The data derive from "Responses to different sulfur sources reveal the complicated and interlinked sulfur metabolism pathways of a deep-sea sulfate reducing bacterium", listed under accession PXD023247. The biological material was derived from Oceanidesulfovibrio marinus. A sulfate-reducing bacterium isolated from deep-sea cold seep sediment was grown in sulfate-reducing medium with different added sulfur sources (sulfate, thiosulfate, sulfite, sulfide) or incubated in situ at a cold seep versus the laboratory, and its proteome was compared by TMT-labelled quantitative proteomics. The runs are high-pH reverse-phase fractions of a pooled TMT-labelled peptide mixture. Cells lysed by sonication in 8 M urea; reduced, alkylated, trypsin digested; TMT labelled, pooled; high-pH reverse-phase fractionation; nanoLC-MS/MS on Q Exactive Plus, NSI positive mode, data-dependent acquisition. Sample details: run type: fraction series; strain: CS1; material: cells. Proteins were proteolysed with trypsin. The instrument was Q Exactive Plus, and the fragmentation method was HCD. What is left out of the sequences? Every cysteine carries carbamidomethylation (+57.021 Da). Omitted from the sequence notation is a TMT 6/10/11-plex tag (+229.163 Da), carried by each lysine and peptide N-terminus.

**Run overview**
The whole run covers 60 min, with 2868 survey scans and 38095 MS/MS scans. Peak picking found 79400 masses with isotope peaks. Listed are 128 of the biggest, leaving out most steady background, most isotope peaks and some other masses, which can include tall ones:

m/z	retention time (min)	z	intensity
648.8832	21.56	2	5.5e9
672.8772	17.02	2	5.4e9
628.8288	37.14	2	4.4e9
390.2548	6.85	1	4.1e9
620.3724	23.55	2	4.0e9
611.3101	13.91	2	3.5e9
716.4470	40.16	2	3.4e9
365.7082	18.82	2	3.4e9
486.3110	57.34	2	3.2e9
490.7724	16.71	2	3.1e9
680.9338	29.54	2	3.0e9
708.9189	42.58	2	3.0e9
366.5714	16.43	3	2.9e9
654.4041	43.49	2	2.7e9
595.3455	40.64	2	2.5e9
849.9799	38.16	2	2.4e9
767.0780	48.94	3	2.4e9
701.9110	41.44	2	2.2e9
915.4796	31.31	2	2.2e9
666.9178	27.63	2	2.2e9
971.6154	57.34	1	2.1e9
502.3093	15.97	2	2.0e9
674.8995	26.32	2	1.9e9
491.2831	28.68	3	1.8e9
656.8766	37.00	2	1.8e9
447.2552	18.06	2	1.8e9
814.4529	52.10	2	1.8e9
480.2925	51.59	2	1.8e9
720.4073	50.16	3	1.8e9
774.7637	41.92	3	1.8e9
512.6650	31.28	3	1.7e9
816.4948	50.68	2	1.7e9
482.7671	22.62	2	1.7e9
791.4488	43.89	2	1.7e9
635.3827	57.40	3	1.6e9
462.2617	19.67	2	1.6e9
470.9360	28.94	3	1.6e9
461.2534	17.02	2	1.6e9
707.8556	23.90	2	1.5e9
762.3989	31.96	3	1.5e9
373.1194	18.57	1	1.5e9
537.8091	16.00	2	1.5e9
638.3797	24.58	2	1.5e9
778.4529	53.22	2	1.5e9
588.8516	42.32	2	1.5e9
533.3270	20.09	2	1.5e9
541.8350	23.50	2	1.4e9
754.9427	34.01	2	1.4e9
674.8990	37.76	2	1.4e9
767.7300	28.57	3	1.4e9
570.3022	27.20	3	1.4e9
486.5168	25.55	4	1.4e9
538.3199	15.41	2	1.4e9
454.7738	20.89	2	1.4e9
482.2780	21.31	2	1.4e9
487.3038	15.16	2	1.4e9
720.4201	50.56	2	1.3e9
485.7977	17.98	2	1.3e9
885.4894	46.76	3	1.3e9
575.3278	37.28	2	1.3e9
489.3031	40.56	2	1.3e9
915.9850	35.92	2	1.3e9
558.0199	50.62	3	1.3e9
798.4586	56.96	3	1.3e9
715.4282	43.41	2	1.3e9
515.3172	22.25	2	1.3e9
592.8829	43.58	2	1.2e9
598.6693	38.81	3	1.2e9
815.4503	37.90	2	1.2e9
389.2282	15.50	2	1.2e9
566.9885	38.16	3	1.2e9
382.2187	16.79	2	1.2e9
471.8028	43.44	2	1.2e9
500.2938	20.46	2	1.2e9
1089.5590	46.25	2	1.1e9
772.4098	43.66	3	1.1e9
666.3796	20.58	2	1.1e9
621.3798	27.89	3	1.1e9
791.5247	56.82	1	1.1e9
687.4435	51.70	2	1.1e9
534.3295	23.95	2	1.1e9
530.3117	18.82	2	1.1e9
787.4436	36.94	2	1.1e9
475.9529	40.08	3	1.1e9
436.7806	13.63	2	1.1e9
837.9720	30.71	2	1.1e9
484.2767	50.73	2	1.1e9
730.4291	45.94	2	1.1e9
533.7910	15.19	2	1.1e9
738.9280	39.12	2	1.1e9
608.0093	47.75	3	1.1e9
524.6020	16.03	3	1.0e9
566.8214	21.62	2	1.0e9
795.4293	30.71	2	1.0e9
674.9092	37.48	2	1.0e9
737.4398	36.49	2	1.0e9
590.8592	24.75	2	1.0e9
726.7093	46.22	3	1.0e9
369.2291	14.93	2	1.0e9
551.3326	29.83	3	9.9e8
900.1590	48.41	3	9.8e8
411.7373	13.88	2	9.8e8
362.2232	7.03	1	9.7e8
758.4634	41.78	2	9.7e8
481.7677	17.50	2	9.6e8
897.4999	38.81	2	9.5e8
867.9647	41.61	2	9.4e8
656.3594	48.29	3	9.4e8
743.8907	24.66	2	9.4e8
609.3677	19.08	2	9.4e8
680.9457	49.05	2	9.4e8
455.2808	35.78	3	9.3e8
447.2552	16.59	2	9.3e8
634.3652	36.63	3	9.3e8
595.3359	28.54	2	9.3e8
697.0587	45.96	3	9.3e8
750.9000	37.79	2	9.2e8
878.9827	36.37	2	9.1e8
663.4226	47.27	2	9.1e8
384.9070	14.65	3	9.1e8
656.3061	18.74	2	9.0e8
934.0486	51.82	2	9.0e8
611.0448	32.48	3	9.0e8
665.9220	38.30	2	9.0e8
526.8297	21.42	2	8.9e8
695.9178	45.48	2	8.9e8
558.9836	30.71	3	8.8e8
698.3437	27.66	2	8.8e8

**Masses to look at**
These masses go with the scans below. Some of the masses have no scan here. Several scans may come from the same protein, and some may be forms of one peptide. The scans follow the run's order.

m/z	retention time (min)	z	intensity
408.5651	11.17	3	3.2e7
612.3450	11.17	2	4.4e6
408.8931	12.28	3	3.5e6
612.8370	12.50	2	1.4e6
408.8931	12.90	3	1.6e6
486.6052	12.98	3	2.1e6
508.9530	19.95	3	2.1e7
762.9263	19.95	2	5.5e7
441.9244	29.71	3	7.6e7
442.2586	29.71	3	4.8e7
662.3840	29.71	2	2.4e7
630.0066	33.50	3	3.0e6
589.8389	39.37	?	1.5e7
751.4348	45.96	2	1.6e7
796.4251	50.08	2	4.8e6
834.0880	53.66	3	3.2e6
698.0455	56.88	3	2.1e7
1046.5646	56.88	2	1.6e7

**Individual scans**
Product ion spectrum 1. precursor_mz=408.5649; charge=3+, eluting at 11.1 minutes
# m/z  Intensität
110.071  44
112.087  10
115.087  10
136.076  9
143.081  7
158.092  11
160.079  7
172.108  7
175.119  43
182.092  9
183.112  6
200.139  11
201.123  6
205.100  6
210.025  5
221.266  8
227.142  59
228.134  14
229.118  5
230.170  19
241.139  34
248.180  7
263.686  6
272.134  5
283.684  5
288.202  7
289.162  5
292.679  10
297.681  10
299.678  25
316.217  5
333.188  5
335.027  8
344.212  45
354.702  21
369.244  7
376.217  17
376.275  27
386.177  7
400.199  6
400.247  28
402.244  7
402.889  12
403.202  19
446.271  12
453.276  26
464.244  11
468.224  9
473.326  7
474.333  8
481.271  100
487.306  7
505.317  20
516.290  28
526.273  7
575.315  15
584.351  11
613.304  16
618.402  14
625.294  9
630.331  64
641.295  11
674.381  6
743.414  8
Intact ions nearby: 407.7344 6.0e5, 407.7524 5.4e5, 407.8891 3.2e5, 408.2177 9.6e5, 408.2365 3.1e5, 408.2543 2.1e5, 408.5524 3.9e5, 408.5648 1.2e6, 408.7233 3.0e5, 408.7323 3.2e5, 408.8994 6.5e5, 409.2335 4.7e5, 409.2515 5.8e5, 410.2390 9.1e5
Proposed sequence: NHLNLNNR - 99%
Source protein: UDP-N-acetylmuramoyl-tripeptide--D-alanyl-D-alanine ligase (murF, A0ABX6NGI0)
Peak labels: 110.071 [imm H], 112.087 [imm R-NH3], 158.092 [y1-NH3], 175.119 [y1], 200.139 [internal LN-CO], 228.134 [internal LN], 230.170 [intact tag], 241.139 [b2 2+], 272.134 [y2-NH3], 289.162 [y2], 297.681 [b3 2+], 316.217 [a1], 344.212 [b1], 354.702 [b4 2+], 386.177 [y3-NH3], 402.244 [b5-H2O 2+], 402.889 [p-NH3 3+], 403.202 [y3], 453.276 [a2], 464.244 [b2-NH3], 481.271 [b2], 516.290 [y4], 613.304 [y5-NH3], 630.331 [y5], 743.414 [y6]

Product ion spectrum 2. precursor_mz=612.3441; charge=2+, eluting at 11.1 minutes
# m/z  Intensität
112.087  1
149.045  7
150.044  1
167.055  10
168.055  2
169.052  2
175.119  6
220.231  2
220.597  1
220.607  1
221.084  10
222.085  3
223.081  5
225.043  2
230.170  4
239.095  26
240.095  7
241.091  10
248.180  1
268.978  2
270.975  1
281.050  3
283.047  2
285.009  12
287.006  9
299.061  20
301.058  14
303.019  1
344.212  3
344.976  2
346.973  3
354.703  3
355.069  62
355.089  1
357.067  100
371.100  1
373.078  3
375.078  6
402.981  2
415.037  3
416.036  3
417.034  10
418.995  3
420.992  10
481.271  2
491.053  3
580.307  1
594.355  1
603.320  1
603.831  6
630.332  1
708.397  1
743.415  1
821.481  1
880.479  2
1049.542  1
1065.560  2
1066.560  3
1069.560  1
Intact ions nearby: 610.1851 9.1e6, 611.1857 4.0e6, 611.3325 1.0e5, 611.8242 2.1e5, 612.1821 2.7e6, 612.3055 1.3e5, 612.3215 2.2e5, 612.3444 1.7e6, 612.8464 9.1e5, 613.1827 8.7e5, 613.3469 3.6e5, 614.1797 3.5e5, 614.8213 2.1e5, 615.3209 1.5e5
Same neutral mass as scan 1, at another charge and at about the same time. Recurring here: that scan's b1, b2, b4 2+, y1, y5 and y6.
Proposed sequence: NHLNLNNR - 90%
Source protein: UDP-N-acetylmuramoyl-tripeptide--D-alanyl-D-alanine ligase (murF, A0ABX6NGI0)
Peak labels: 112.087 [imm R-NH3], 175.119 [y1], 230.170 [intact tag], 344.212 [b1], 354.703 [b4 2+], 481.271 [b2], 594.355 [b3], 603.831 [p-NH3 2+], 630.332 [y5], 708.397 [b4], 743.415 [y6], 821.481 [b5], 880.479 [y7]

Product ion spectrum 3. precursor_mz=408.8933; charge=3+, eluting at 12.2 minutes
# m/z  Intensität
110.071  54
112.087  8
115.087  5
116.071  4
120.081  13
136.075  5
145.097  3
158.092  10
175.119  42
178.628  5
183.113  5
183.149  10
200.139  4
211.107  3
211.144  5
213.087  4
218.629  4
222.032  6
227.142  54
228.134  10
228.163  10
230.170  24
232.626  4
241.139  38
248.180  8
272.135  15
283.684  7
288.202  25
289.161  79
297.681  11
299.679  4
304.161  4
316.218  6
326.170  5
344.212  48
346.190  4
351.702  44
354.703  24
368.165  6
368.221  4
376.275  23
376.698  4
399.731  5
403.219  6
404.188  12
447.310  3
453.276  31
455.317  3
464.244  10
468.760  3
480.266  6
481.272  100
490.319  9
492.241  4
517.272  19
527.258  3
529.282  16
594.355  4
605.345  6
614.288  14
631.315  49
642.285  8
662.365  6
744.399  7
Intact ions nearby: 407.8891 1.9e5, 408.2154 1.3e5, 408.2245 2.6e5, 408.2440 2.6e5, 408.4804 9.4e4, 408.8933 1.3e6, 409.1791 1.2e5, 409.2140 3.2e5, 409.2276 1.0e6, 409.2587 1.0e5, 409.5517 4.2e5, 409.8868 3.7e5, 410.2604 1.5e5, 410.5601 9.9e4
Relative to scan 2, this peptide measures about 0.98 Da heavier. Recurring here: scan 2's b1, b2, b3, b4 2+ and y1. Shifted by that mass: that scan's y5 to 631.315, y6 to 744.399.
Proposed sequence: NHLNLN(deam)NR - 99%
Source protein: UDP-N-acetylmuramoyl-tripeptide--D-alanyl-D-alanine ligase (murF, A0ABX6NGI0)
Peak labels: 110.071 [imm H], 112.087 [imm R-NH3], 158.092 [y1-NH3], 175.119 [y1], 200.139 [internal LN-CO], 228.134 [internal LN], 230.170 [intact tag], 232.626 [b2-NH3 2+], 241.139 [b2 2+], 272.135 [y2-NH3], 289.161 [y2], 297.681 [b3 2+], 316.218 [a1], 344.212 [b1], 346.190 [b4-NH3 2+], 354.703 [b4 2+], 403.219 [p-NH3 3+], 404.188 [y3], 453.276 [a2], 464.244 [b2-NH3], 468.760 [b6 2+], 481.272 [b2], 517.272 [y4], 594.355 [b3], 614.288 [y5-NH3], 631.315 [y5], 744.399 [y6]

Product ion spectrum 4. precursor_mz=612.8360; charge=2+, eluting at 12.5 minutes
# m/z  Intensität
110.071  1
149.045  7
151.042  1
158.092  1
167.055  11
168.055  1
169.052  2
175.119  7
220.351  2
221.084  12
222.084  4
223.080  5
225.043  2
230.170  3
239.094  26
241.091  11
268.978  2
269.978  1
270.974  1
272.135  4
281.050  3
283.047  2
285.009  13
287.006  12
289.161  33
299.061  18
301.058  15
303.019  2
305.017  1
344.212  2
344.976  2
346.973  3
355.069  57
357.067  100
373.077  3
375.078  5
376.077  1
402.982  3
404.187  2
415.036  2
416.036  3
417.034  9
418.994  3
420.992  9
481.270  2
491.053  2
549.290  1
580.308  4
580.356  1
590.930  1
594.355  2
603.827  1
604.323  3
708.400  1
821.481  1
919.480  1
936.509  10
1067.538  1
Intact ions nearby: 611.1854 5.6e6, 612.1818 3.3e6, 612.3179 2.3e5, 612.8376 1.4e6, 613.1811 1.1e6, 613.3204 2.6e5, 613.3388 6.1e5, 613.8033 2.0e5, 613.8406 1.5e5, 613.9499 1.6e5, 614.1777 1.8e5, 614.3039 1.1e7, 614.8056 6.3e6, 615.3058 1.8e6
Same neutral mass as scan 3, at another charge and at about the same time. Recurring here: scan 3's b1, b2, b3, y1, y2 and y3.
Proposed sequence: NHLNLN(deam)NR - 99%
Source protein: UDP-N-acetylmuramoyl-tripeptide--D-alanyl-D-alanine ligase (murF, A0ABX6NGI0)
Peak labels: 110.071 [imm H], 158.092 [y1-NH3], 175.119 [y1], 230.170 [intact tag], 272.135 [y2-NH3], 289.161 [y2], 344.212 [b1], 404.187 [y3], 481.270 [b2], 594.355 [b3], 603.827 [p-H2O 2+], 604.323 [p-NH3 2+], 708.400 [b4], 821.481 [b5], 919.480 [b6-NH3], 936.509 [b6]

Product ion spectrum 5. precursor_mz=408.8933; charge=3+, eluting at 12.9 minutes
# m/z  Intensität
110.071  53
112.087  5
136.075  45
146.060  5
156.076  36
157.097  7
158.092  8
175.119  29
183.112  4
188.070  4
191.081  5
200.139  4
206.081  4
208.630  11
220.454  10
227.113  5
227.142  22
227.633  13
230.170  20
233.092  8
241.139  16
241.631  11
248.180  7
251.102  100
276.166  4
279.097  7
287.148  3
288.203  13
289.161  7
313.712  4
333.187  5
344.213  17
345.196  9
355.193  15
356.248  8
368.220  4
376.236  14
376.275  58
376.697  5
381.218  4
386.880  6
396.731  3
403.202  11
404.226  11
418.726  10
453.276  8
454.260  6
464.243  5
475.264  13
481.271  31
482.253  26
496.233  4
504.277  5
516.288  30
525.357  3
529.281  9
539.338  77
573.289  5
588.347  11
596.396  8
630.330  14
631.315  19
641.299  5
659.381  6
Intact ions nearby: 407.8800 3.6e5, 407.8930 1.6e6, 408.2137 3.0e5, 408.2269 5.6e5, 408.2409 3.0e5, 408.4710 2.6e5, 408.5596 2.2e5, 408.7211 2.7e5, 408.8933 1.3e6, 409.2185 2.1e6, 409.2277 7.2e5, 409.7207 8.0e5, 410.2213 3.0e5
The same precursor as scan 3. A modification may sit on another residue here, which would move the fragments between the two sites. Recurring here: that scan's b1, b2, b2 2+, y1, y2 and y5.
Proposed sequence: NHLN(deam)LNNR - 85%; or N(deam)HLNLNNR - 10%
Localization is not certain.
Source protein: UDP-N-acetylmuramoyl-tripeptide--D-alanyl-D-alanine ligase (murF, A0ABX6NGI0)
Peak labels for the first candidate: 110.071 [imm H], 112.087 [imm R-NH3], 158.092 [y1-NH3], 175.119 [y1], 230.170 [intact tag], 241.139 [b2 2+], 289.161 [y2], 344.213 [b1], 355.193 [b4 2+], 403.202 [y3], 453.276 [a2], 464.243 [b2-NH3], 481.271 [b2], 516.288 [y4], 631.315 [y5]

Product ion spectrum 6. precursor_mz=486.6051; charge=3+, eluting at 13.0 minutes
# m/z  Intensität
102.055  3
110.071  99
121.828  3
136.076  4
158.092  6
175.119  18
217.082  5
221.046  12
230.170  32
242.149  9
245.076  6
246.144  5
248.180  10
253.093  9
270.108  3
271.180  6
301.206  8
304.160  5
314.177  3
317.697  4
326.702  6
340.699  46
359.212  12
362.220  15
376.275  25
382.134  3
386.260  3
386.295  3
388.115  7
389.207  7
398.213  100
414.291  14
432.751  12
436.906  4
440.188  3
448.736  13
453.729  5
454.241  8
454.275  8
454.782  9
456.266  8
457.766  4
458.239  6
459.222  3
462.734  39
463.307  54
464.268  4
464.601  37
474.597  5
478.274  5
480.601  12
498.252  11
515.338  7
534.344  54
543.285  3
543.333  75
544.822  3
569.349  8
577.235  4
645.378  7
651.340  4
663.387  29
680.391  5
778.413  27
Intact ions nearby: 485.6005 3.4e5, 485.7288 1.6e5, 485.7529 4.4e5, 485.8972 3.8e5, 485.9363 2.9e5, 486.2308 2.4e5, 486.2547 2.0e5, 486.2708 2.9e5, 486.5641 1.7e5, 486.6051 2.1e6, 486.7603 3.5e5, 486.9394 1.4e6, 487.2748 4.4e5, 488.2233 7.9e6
Proposed sequence: ALEHDEASK - 99%
Source protein: UDP-N-acetylmuramoyl-tripeptide--D-alanyl-D-alanine ligase (murF, A0ABX6NGI0)
Peak labels: 102.055 [imm E], 110.071 [imm H], 217.082 [internal DE-CO], 230.170 [intact tag], 245.076 [internal DE], 253.093 [internal HD], 301.206 [b1], 340.699 [b4 2+], 376.275 [y1], 382.134 [internal EHD], 386.295 [a2], 389.207 [b5-H2O 2+], 398.213 [b5 2+], 414.291 [b2], 453.729 [b6-H2O 2+], 458.239 [y6 2+], 462.734 [b6 2+], 463.307 [y2], 480.601 [p-H2O 3+], 498.252 [b7 2+], 515.338 [a3], 534.344 [y3], 543.333 [b3], 645.378 [y4-H2O], 663.387 [y4], 680.391 [b4], 778.413 [y5]

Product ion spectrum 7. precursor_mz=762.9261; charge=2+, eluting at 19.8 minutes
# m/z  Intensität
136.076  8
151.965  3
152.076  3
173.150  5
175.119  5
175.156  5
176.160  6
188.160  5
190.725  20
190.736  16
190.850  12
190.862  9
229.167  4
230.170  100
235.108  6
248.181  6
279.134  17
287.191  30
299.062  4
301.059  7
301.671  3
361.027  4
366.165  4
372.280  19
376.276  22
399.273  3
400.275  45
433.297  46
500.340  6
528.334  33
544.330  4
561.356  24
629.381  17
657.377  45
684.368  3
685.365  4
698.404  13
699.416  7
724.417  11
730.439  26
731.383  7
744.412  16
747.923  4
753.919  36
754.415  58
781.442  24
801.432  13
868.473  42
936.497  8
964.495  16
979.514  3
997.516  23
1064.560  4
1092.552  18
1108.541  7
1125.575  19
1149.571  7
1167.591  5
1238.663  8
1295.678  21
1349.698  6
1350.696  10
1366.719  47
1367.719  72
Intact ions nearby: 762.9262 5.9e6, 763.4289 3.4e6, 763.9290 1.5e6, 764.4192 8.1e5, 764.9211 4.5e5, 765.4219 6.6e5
Proposed sequence: GLQESGYQGK - 99%
Source protein: UDP-N-acetylmuramoyl-tripeptide--D-alanyl-D-alanine ligase (murF, A0ABX6NGI0)
Peak labels: 136.076 [imm Y], 230.170 [intact tag], 287.191 [b1], 372.280 [a2], 376.276 [y1], 400.275 [b2], 433.297 [y2], 500.340 [a3], 528.334 [b3], 544.330 [y3-NH3], 561.356 [y3], 629.381 [a4], 657.377 [b4], 724.417 [y4], 744.412 [b5], 753.919 [p-H2O 2+], 754.415 [p-NH3 2+], 781.442 [y5], 801.432 [b6], 868.473 [y6], 936.497 [a7], 964.495 [b7], 997.516 [y7], 1064.560 [a8], 1092.552 [b8], 1108.541 [y8-NH3], 1125.575 [y8], 1149.571 [b9], 1238.663 [y9]

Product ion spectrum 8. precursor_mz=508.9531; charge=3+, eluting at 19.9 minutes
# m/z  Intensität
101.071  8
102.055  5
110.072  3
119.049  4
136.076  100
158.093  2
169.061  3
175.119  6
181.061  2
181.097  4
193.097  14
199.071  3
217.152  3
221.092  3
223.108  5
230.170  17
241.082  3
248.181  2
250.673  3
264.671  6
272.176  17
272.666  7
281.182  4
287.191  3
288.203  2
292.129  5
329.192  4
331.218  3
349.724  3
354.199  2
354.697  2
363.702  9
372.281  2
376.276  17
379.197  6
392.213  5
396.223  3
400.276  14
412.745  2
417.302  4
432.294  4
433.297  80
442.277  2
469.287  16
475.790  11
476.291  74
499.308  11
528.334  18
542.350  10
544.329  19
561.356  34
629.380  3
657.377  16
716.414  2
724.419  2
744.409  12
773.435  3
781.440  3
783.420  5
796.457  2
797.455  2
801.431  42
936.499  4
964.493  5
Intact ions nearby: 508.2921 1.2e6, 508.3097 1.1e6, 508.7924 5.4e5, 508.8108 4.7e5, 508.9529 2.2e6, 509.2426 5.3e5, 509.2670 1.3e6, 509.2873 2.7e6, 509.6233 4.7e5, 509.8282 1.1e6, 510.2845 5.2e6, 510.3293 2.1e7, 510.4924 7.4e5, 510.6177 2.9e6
The same neutral mass as scan 7, at another charge and at about the same time. The peaks in common include that scan's b5, b6, b7, y1, y2, y3, y4 and y5.
Proposed sequence: GLQESGYQGK - 99%
Source protein: UDP-N-acetylmuramoyl-tripeptide--D-alanyl-D-alanine ligase (murF, A0ABX6NGI0)
Peak labels: 101.071 [imm Q], 102.055 [imm E], 136.076 [imm Y], 193.097 [internal GY-CO], 217.152 [y2 2+], 221.092 [internal GY], 230.170 [intact tag], 272.666 [y3-NH3 2+], 281.182 [y3 2+], 287.191 [b1], 292.129 [internal YQ], 354.199 [y4-NH3 2+], 372.281 [a2], 376.276 [y1], 400.276 [b2], 433.297 [y2], 528.334 [b3], 544.329 [y3-NH3], 561.356 [y3], 629.380 [a4], 657.377 [b4], 716.414 [a5], 724.419 [y4], 744.409 [b5], 773.435 [a6], 781.440 [y5], 783.420 [b6-H2O], 801.431 [b6], 936.499 [a7], 964.493 [b7]

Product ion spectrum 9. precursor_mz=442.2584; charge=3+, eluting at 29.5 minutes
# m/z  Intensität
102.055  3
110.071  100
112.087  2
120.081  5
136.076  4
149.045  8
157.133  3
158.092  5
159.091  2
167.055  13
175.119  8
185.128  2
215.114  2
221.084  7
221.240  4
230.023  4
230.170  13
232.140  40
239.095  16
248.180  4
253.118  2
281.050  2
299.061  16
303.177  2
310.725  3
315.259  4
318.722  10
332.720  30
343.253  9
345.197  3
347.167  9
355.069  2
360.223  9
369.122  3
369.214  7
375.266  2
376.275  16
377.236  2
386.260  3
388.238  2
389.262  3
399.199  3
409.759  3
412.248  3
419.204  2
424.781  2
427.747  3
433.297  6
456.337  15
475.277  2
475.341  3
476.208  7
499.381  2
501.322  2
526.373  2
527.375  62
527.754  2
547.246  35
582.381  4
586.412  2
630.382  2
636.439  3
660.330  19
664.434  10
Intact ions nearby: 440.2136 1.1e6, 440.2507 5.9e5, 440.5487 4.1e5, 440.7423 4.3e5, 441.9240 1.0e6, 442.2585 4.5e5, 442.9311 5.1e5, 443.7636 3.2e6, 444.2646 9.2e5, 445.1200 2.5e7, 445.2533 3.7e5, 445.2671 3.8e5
Proposed sequence: ILAHLAEDGR via the M+1 peak - 99%
Source protein: UDP-N-acetylmuramoyl-tripeptide--D-alanyl-D-alanine ligase (murF, A0ABX6NGI0)
Peak labels: 102.055 [imm E], 110.071 [imm H], 112.087 [imm R-NH3], 157.133 [internal LA-CO], 158.092 [y1-NH3], 175.119 [y1], 185.128 [internal LA], 215.114 [y2-NH3], 230.170 [intact tag], 232.140 [y2], 315.259 [a1], 332.720 [b4 2+], 343.253 [b1], 347.167 [y3], 389.262 [b5 2+], 399.199 [y7 2+], 424.781 [b6 2+], 456.337 [b2], 476.208 [y4], 499.381 [a3], 527.375 [b3], 547.246 [y5], 636.439 [a4], 660.330 [y6], 664.434 [b4]

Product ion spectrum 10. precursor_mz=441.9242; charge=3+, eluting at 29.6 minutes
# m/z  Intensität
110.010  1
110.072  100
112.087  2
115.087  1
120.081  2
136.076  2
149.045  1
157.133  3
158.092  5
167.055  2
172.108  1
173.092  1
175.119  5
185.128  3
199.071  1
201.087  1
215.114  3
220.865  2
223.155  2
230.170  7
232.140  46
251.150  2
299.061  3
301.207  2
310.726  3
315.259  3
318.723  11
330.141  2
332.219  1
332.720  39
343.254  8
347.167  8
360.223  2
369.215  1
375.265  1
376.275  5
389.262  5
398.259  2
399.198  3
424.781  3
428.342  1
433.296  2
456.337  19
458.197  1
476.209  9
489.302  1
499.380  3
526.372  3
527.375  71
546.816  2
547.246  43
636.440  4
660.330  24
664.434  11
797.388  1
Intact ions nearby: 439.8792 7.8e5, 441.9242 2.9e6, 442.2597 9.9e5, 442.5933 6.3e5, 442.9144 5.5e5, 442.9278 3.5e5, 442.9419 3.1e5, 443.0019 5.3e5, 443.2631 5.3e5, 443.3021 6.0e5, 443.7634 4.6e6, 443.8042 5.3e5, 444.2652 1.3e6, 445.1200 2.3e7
Proposed sequence: ILAHLAEDGR - 99%
Source protein: UDP-N-acetylmuramoyl-tripeptide--D-alanyl-D-alanine ligase (murF, A0ABX6NGI0)
Peak labels: 110.072 [imm H], 112.087 [imm R-NH3], 157.133 [internal LA-CO], 158.092 [y1-NH3], 173.092 [internal AE-CO], 175.119 [y1], 185.128 [internal LA], 201.087 [internal AE], 215.114 [y2-NH3], 223.155 [internal HL-CO], 230.170 [intact tag], 232.140 [y2], 251.150 [internal HL], 315.259 [a1], 330.141 [y3-NH3], 332.720 [b4 2+], 343.254 [b1], 347.167 [y3], 389.262 [b5 2+], 399.198 [y7 2+], 424.781 [b6 2+], 428.342 [a2], 456.337 [b2], 458.197 [y4-H2O], 476.209 [y4], 489.302 [b7 2+], 499.380 [a3], 527.375 [b3], 546.816 [b8 2+], 547.246 [y5], 636.440 [a4], 660.330 [y6], 664.434 [b4], 797.388 [y7]

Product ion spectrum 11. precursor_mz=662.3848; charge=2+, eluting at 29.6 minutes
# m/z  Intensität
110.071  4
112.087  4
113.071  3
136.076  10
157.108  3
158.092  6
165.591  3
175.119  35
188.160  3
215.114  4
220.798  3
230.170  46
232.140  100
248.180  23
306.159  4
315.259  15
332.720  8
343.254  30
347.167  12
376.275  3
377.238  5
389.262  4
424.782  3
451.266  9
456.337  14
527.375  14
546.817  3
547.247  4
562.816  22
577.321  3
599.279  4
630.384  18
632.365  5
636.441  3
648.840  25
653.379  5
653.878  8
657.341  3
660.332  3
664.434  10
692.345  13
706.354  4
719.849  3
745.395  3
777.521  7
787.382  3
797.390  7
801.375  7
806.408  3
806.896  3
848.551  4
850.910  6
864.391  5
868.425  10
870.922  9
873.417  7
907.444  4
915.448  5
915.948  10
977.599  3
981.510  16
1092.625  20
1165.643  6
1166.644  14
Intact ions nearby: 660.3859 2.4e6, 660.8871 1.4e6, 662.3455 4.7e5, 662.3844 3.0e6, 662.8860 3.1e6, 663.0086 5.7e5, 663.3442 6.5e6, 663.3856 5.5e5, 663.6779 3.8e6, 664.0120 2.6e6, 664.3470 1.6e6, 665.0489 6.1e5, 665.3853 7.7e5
The same neutral mass as scan 10, in a different charge state and at about the same time. Recurring here: scan 10's b6 2+, b8 2+, y1, y2, y3, y5, y6 and y7.
Proposed sequence: ILAHLAEDGR - 99%
Source protein: UDP-N-acetylmuramoyl-tripeptide--D-alanyl-D-alanine ligase (murF, A0ABX6NGI0)
Peak labels: 110.071 [imm H], 112.087 [imm R-NH3], 157.108 [y1-H2O], 158.092 [y1-NH3], 175.119 [y1], 215.114 [y2-NH3], 230.170 [intact tag], 232.140 [y2], 315.259 [a1], 343.254 [b1], 347.167 [y3], 389.262 [b5 2+], 424.782 [b6 2+], 456.337 [b2], 527.375 [b3], 546.817 [b8 2+], 547.247 [y5], 636.441 [a4], 653.379 [p-H2O 2+], 653.878 [p-H2O 2+ 13C], 660.332 [y6], 664.434 [b4], 777.521 [b5], 797.390 [y7], 848.551 [b6], 868.425 [y8], 977.599 [b7], 981.510 [y9], 1092.625 [b8]

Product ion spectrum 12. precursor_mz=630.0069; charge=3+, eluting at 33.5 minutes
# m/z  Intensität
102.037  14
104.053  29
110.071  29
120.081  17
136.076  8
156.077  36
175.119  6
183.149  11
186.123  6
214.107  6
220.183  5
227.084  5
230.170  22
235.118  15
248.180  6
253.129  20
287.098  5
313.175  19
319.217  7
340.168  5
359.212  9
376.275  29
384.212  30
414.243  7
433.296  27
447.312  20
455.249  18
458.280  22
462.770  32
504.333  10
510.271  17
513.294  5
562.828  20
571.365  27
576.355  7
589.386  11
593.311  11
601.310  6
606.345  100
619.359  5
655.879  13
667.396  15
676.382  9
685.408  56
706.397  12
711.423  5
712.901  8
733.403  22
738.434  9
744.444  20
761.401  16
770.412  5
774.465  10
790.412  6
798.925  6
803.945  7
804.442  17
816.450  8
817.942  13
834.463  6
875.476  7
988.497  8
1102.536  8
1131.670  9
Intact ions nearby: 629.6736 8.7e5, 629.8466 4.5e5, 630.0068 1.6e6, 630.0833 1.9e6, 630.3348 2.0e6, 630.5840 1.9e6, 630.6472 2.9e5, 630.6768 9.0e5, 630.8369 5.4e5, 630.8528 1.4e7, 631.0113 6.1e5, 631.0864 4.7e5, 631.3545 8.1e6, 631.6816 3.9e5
Proposed sequence: EYAIQQGMAGYAK - 99%
Source protein: LPP20 lipoprotein (DQK91_11990, A0A6P1ZJK7)
Peak labels: 104.053 [imm M], 136.076 [imm Y], 230.170 [intact tag], 359.212 [b1], 376.275 [y1], 447.312 [y2], 593.311 [b3], 667.396 [y4], 706.397 [b4], 738.434 [y5], 816.450 [b5-H2O]

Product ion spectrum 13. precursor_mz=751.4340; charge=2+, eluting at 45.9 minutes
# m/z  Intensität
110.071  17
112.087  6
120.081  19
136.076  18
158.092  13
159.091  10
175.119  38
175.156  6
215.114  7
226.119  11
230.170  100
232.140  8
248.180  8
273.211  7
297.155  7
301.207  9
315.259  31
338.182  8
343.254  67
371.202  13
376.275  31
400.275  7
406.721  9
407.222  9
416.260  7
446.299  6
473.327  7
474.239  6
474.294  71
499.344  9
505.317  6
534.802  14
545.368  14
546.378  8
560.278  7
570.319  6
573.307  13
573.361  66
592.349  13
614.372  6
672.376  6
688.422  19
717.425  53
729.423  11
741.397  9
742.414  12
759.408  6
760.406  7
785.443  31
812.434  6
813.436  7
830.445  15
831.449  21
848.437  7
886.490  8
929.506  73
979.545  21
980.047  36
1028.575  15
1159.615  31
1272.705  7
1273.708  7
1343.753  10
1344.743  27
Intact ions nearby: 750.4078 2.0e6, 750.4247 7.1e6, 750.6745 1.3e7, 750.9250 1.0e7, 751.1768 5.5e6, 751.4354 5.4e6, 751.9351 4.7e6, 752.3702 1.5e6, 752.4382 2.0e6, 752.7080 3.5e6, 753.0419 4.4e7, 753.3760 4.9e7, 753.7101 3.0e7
Proposed sequence: LMVPDTVTALGR - 99%
Source protein: UDP-N-acetylmuramoyl-tripeptide--D-alanyl-D-alanine ligase (murF, A0ABX6NGI0)
Peak labels: 112.087 [imm R-NH3], 158.092 [y1-NH3], 175.119 [y1], 215.114 [y2-NH3], 230.170 [intact tag], 232.140 [y2], 315.259 [a1], 343.254 [b1], 416.260 [y4], 446.299 [a2], 474.294 [b2], 545.368 [a3], 573.361 [b3], 717.425 [y7], 785.443 [b5], 886.490 [b6], 929.506 [y9], 1028.575 [y10], 1159.615 [y11]

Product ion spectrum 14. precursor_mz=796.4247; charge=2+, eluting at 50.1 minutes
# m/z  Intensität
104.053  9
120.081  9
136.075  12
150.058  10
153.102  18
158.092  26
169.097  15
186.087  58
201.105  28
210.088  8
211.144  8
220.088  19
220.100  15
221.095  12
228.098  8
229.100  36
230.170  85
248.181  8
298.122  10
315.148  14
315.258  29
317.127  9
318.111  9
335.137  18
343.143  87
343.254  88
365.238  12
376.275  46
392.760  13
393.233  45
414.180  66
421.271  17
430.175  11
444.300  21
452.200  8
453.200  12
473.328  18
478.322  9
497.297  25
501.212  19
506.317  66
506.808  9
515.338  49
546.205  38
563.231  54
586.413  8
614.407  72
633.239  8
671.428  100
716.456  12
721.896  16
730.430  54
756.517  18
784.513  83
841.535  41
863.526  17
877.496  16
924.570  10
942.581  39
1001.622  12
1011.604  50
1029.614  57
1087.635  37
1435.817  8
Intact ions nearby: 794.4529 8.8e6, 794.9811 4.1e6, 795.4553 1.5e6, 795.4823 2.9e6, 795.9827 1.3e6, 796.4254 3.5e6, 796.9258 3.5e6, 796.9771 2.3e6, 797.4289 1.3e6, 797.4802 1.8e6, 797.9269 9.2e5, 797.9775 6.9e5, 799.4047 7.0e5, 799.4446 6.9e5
Proposed sequence: ITAVGIGTSPMNAM - 99%
Source protein: LPP20 lipoprotein (DQK91_11990, A0A6P1ZJK7)
Peak labels: 104.053 [imm M], 150.058 [y1], 158.092 [internal NA-CO], 186.087 [internal NA], 201.105 [internal PM-CO], 221.095 [y2], 229.100 [internal PM], 230.170 [intact tag], 315.258 [a1], 317.127 [y3-H2O], 318.111 [y3-NH3], 335.137 [y3], 343.143 [internal PMN], 343.254 [b1], 414.180 [internal PMNA], 430.175 [internal SPMN], 444.300 [b2], 515.338 [b3], 546.205 [y5-NH3], 563.231 [y5], 586.413 [a4], 614.407 [b4], 633.239 [y6-NH3], 671.428 [b5], 756.517 [a6], 784.513 [b6], 841.535 [b7], 924.570 [b8-H2O], 942.581 [b8], 1001.622 [a9], 1011.604 [b9-H2O], 1029.614 [b9]

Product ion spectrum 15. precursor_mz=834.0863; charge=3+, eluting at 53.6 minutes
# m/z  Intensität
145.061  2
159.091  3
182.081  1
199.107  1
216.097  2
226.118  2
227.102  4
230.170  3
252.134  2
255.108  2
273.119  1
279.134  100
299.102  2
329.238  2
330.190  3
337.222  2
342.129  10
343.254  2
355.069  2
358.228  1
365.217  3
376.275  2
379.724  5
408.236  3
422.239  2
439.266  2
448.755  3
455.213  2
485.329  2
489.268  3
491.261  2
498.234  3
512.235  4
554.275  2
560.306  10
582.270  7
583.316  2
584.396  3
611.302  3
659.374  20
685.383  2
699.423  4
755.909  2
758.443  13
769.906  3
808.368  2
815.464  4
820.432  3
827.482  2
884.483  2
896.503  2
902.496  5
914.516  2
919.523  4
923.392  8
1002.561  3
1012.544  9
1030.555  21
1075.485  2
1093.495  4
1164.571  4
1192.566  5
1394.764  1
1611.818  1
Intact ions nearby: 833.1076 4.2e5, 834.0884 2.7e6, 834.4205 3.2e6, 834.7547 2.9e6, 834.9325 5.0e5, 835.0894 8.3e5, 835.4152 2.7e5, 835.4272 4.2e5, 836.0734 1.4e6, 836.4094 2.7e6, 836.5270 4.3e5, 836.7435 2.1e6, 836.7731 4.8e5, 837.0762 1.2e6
Proposed sequence: GAMAVVGSQPPGLGCPEDLGVPY - 99%
Source protein: UDP-N-acetylmuramoyl-tripeptide--D-alanyl-D-alanine ligase (murF, A0ABX6NGI0)
Peak labels: 145.061 [internal GS], 182.081 [y1], 199.107 [internal PE-CO], 216.097 [internal SQ], 226.118 [internal QP], 227.102 [internal PE], 230.170 [intact tag], 252.134 [internal PPG], 255.108 [internal GSQ-H2O], 273.119 [internal GSQ], 279.134 [y2], 342.129 [internal PED], 358.228 [b2], 365.217 [internal PPGL], 422.239 [internal PPGLG], 455.213 [internal PEDL], 489.268 [b3], 512.235 [internal PEDLG], 560.306 [b4], 582.270 [internal PPGLGC], 611.302 [internal PEDLGV], 659.374 [b5], 758.443 [b6], 815.464 [b7], 884.483 [b8-H2O], 902.496 [b8], 1002.561 [a9], 1012.544 [b9-H2O], 1030.555 [b9], 1394.764 [b13], 1611.818 [b15]

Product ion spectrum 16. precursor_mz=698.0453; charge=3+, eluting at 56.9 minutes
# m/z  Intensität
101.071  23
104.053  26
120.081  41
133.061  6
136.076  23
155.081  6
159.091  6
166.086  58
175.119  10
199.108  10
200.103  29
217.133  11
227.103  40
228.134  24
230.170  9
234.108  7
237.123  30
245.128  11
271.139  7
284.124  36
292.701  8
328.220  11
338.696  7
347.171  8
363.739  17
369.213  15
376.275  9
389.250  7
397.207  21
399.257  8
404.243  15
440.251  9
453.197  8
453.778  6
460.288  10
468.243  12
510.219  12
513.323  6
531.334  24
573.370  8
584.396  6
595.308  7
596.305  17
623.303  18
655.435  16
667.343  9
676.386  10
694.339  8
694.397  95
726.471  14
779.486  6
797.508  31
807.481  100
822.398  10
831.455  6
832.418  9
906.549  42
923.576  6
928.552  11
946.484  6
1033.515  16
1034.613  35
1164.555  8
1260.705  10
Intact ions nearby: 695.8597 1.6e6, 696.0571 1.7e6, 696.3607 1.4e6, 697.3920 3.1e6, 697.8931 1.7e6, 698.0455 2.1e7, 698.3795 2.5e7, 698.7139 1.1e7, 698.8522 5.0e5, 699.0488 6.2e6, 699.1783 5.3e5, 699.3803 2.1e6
Proposed sequence: ILQAAAMMSDEELATLR - 90%
Source protein: Alkylhydroperoxidase family enzyme, contains CxxC motif (DQK91_15660, A0A6P1ZDI2)
Peak labels: 101.071 [imm Q], 104.053 [imm M], 175.119 [y1], 230.170 [intact tag], 389.250 [y3], 460.288 [y4], 573.370 [y5], 584.396 [b3], 655.435 [b4], 726.471 [b5], 797.508 [b6], 831.455 [y7], 928.552 [b7], 946.484 [y8], 1033.515 [y9], 1164.555 [y10]

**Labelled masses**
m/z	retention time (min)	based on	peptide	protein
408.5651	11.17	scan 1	NHLNLNNR	murF
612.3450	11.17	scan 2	NHLNLNNR	murF
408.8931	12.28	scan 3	NHLNLN(deam)NR	murF
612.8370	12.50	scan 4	NHLNLN(deam)NR	murF
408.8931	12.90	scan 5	NHLN(deam)LNNR (site uncertain)	murF
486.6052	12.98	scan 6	ALEHDEASK	murF
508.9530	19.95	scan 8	GLQESGYQGK	murF
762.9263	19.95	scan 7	GLQESGYQGK	murF
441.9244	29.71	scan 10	ILAHLAEDGR	murF
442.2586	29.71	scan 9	ILAHLAEDGR via the M+1 peak	murF
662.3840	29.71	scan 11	ILAHLAEDGR	murF
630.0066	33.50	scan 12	EYAIQQGMAGYAK	LPP20 lipoprotein (A0A6P1ZJK7)
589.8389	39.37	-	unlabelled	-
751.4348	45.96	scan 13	LMVPDTVTALGR	murF
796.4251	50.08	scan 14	ITAVGIGTSPMNAM	LPP20 lipoprotein (A0A6P1ZJK7)
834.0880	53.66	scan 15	GAMAVVGSQPPGLGCPEDLGVPY	murF
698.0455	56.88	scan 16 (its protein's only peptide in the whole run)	ILQAAAMMSDEELATLR	Alkylhydroperoxidase family enzyme, contains CxxC motif (A0A6P1ZDI2) (rests on one peptide)
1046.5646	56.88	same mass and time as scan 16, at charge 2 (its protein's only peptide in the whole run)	ILQAAAMMSDEELATLR	Alkylhydroperoxidase family enzyme, contains CxxC motif (A0A6P1ZDI2) (rests on one peptide)

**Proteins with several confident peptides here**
- Scans 1, 2, 3, 4, 5, 6, 7, 8, 9, 10, 11, 13 and 15: 6 peptides of UDP-N-acetylmuramoyl-tripeptide--D-alanyl-D-alanine ligase (murF, A0ABX6NGI0). These scans cover residues 63-97, 139-146, 213-222, 250-258 and 419-428 of its 478 residues.
- Scans 12 and 14: 2 peptides of LPP20 lipoprotein (DQK91_11990, A0A6P1ZJK7). These scans cover residues 40-53 and 228-240 of its 301 residues.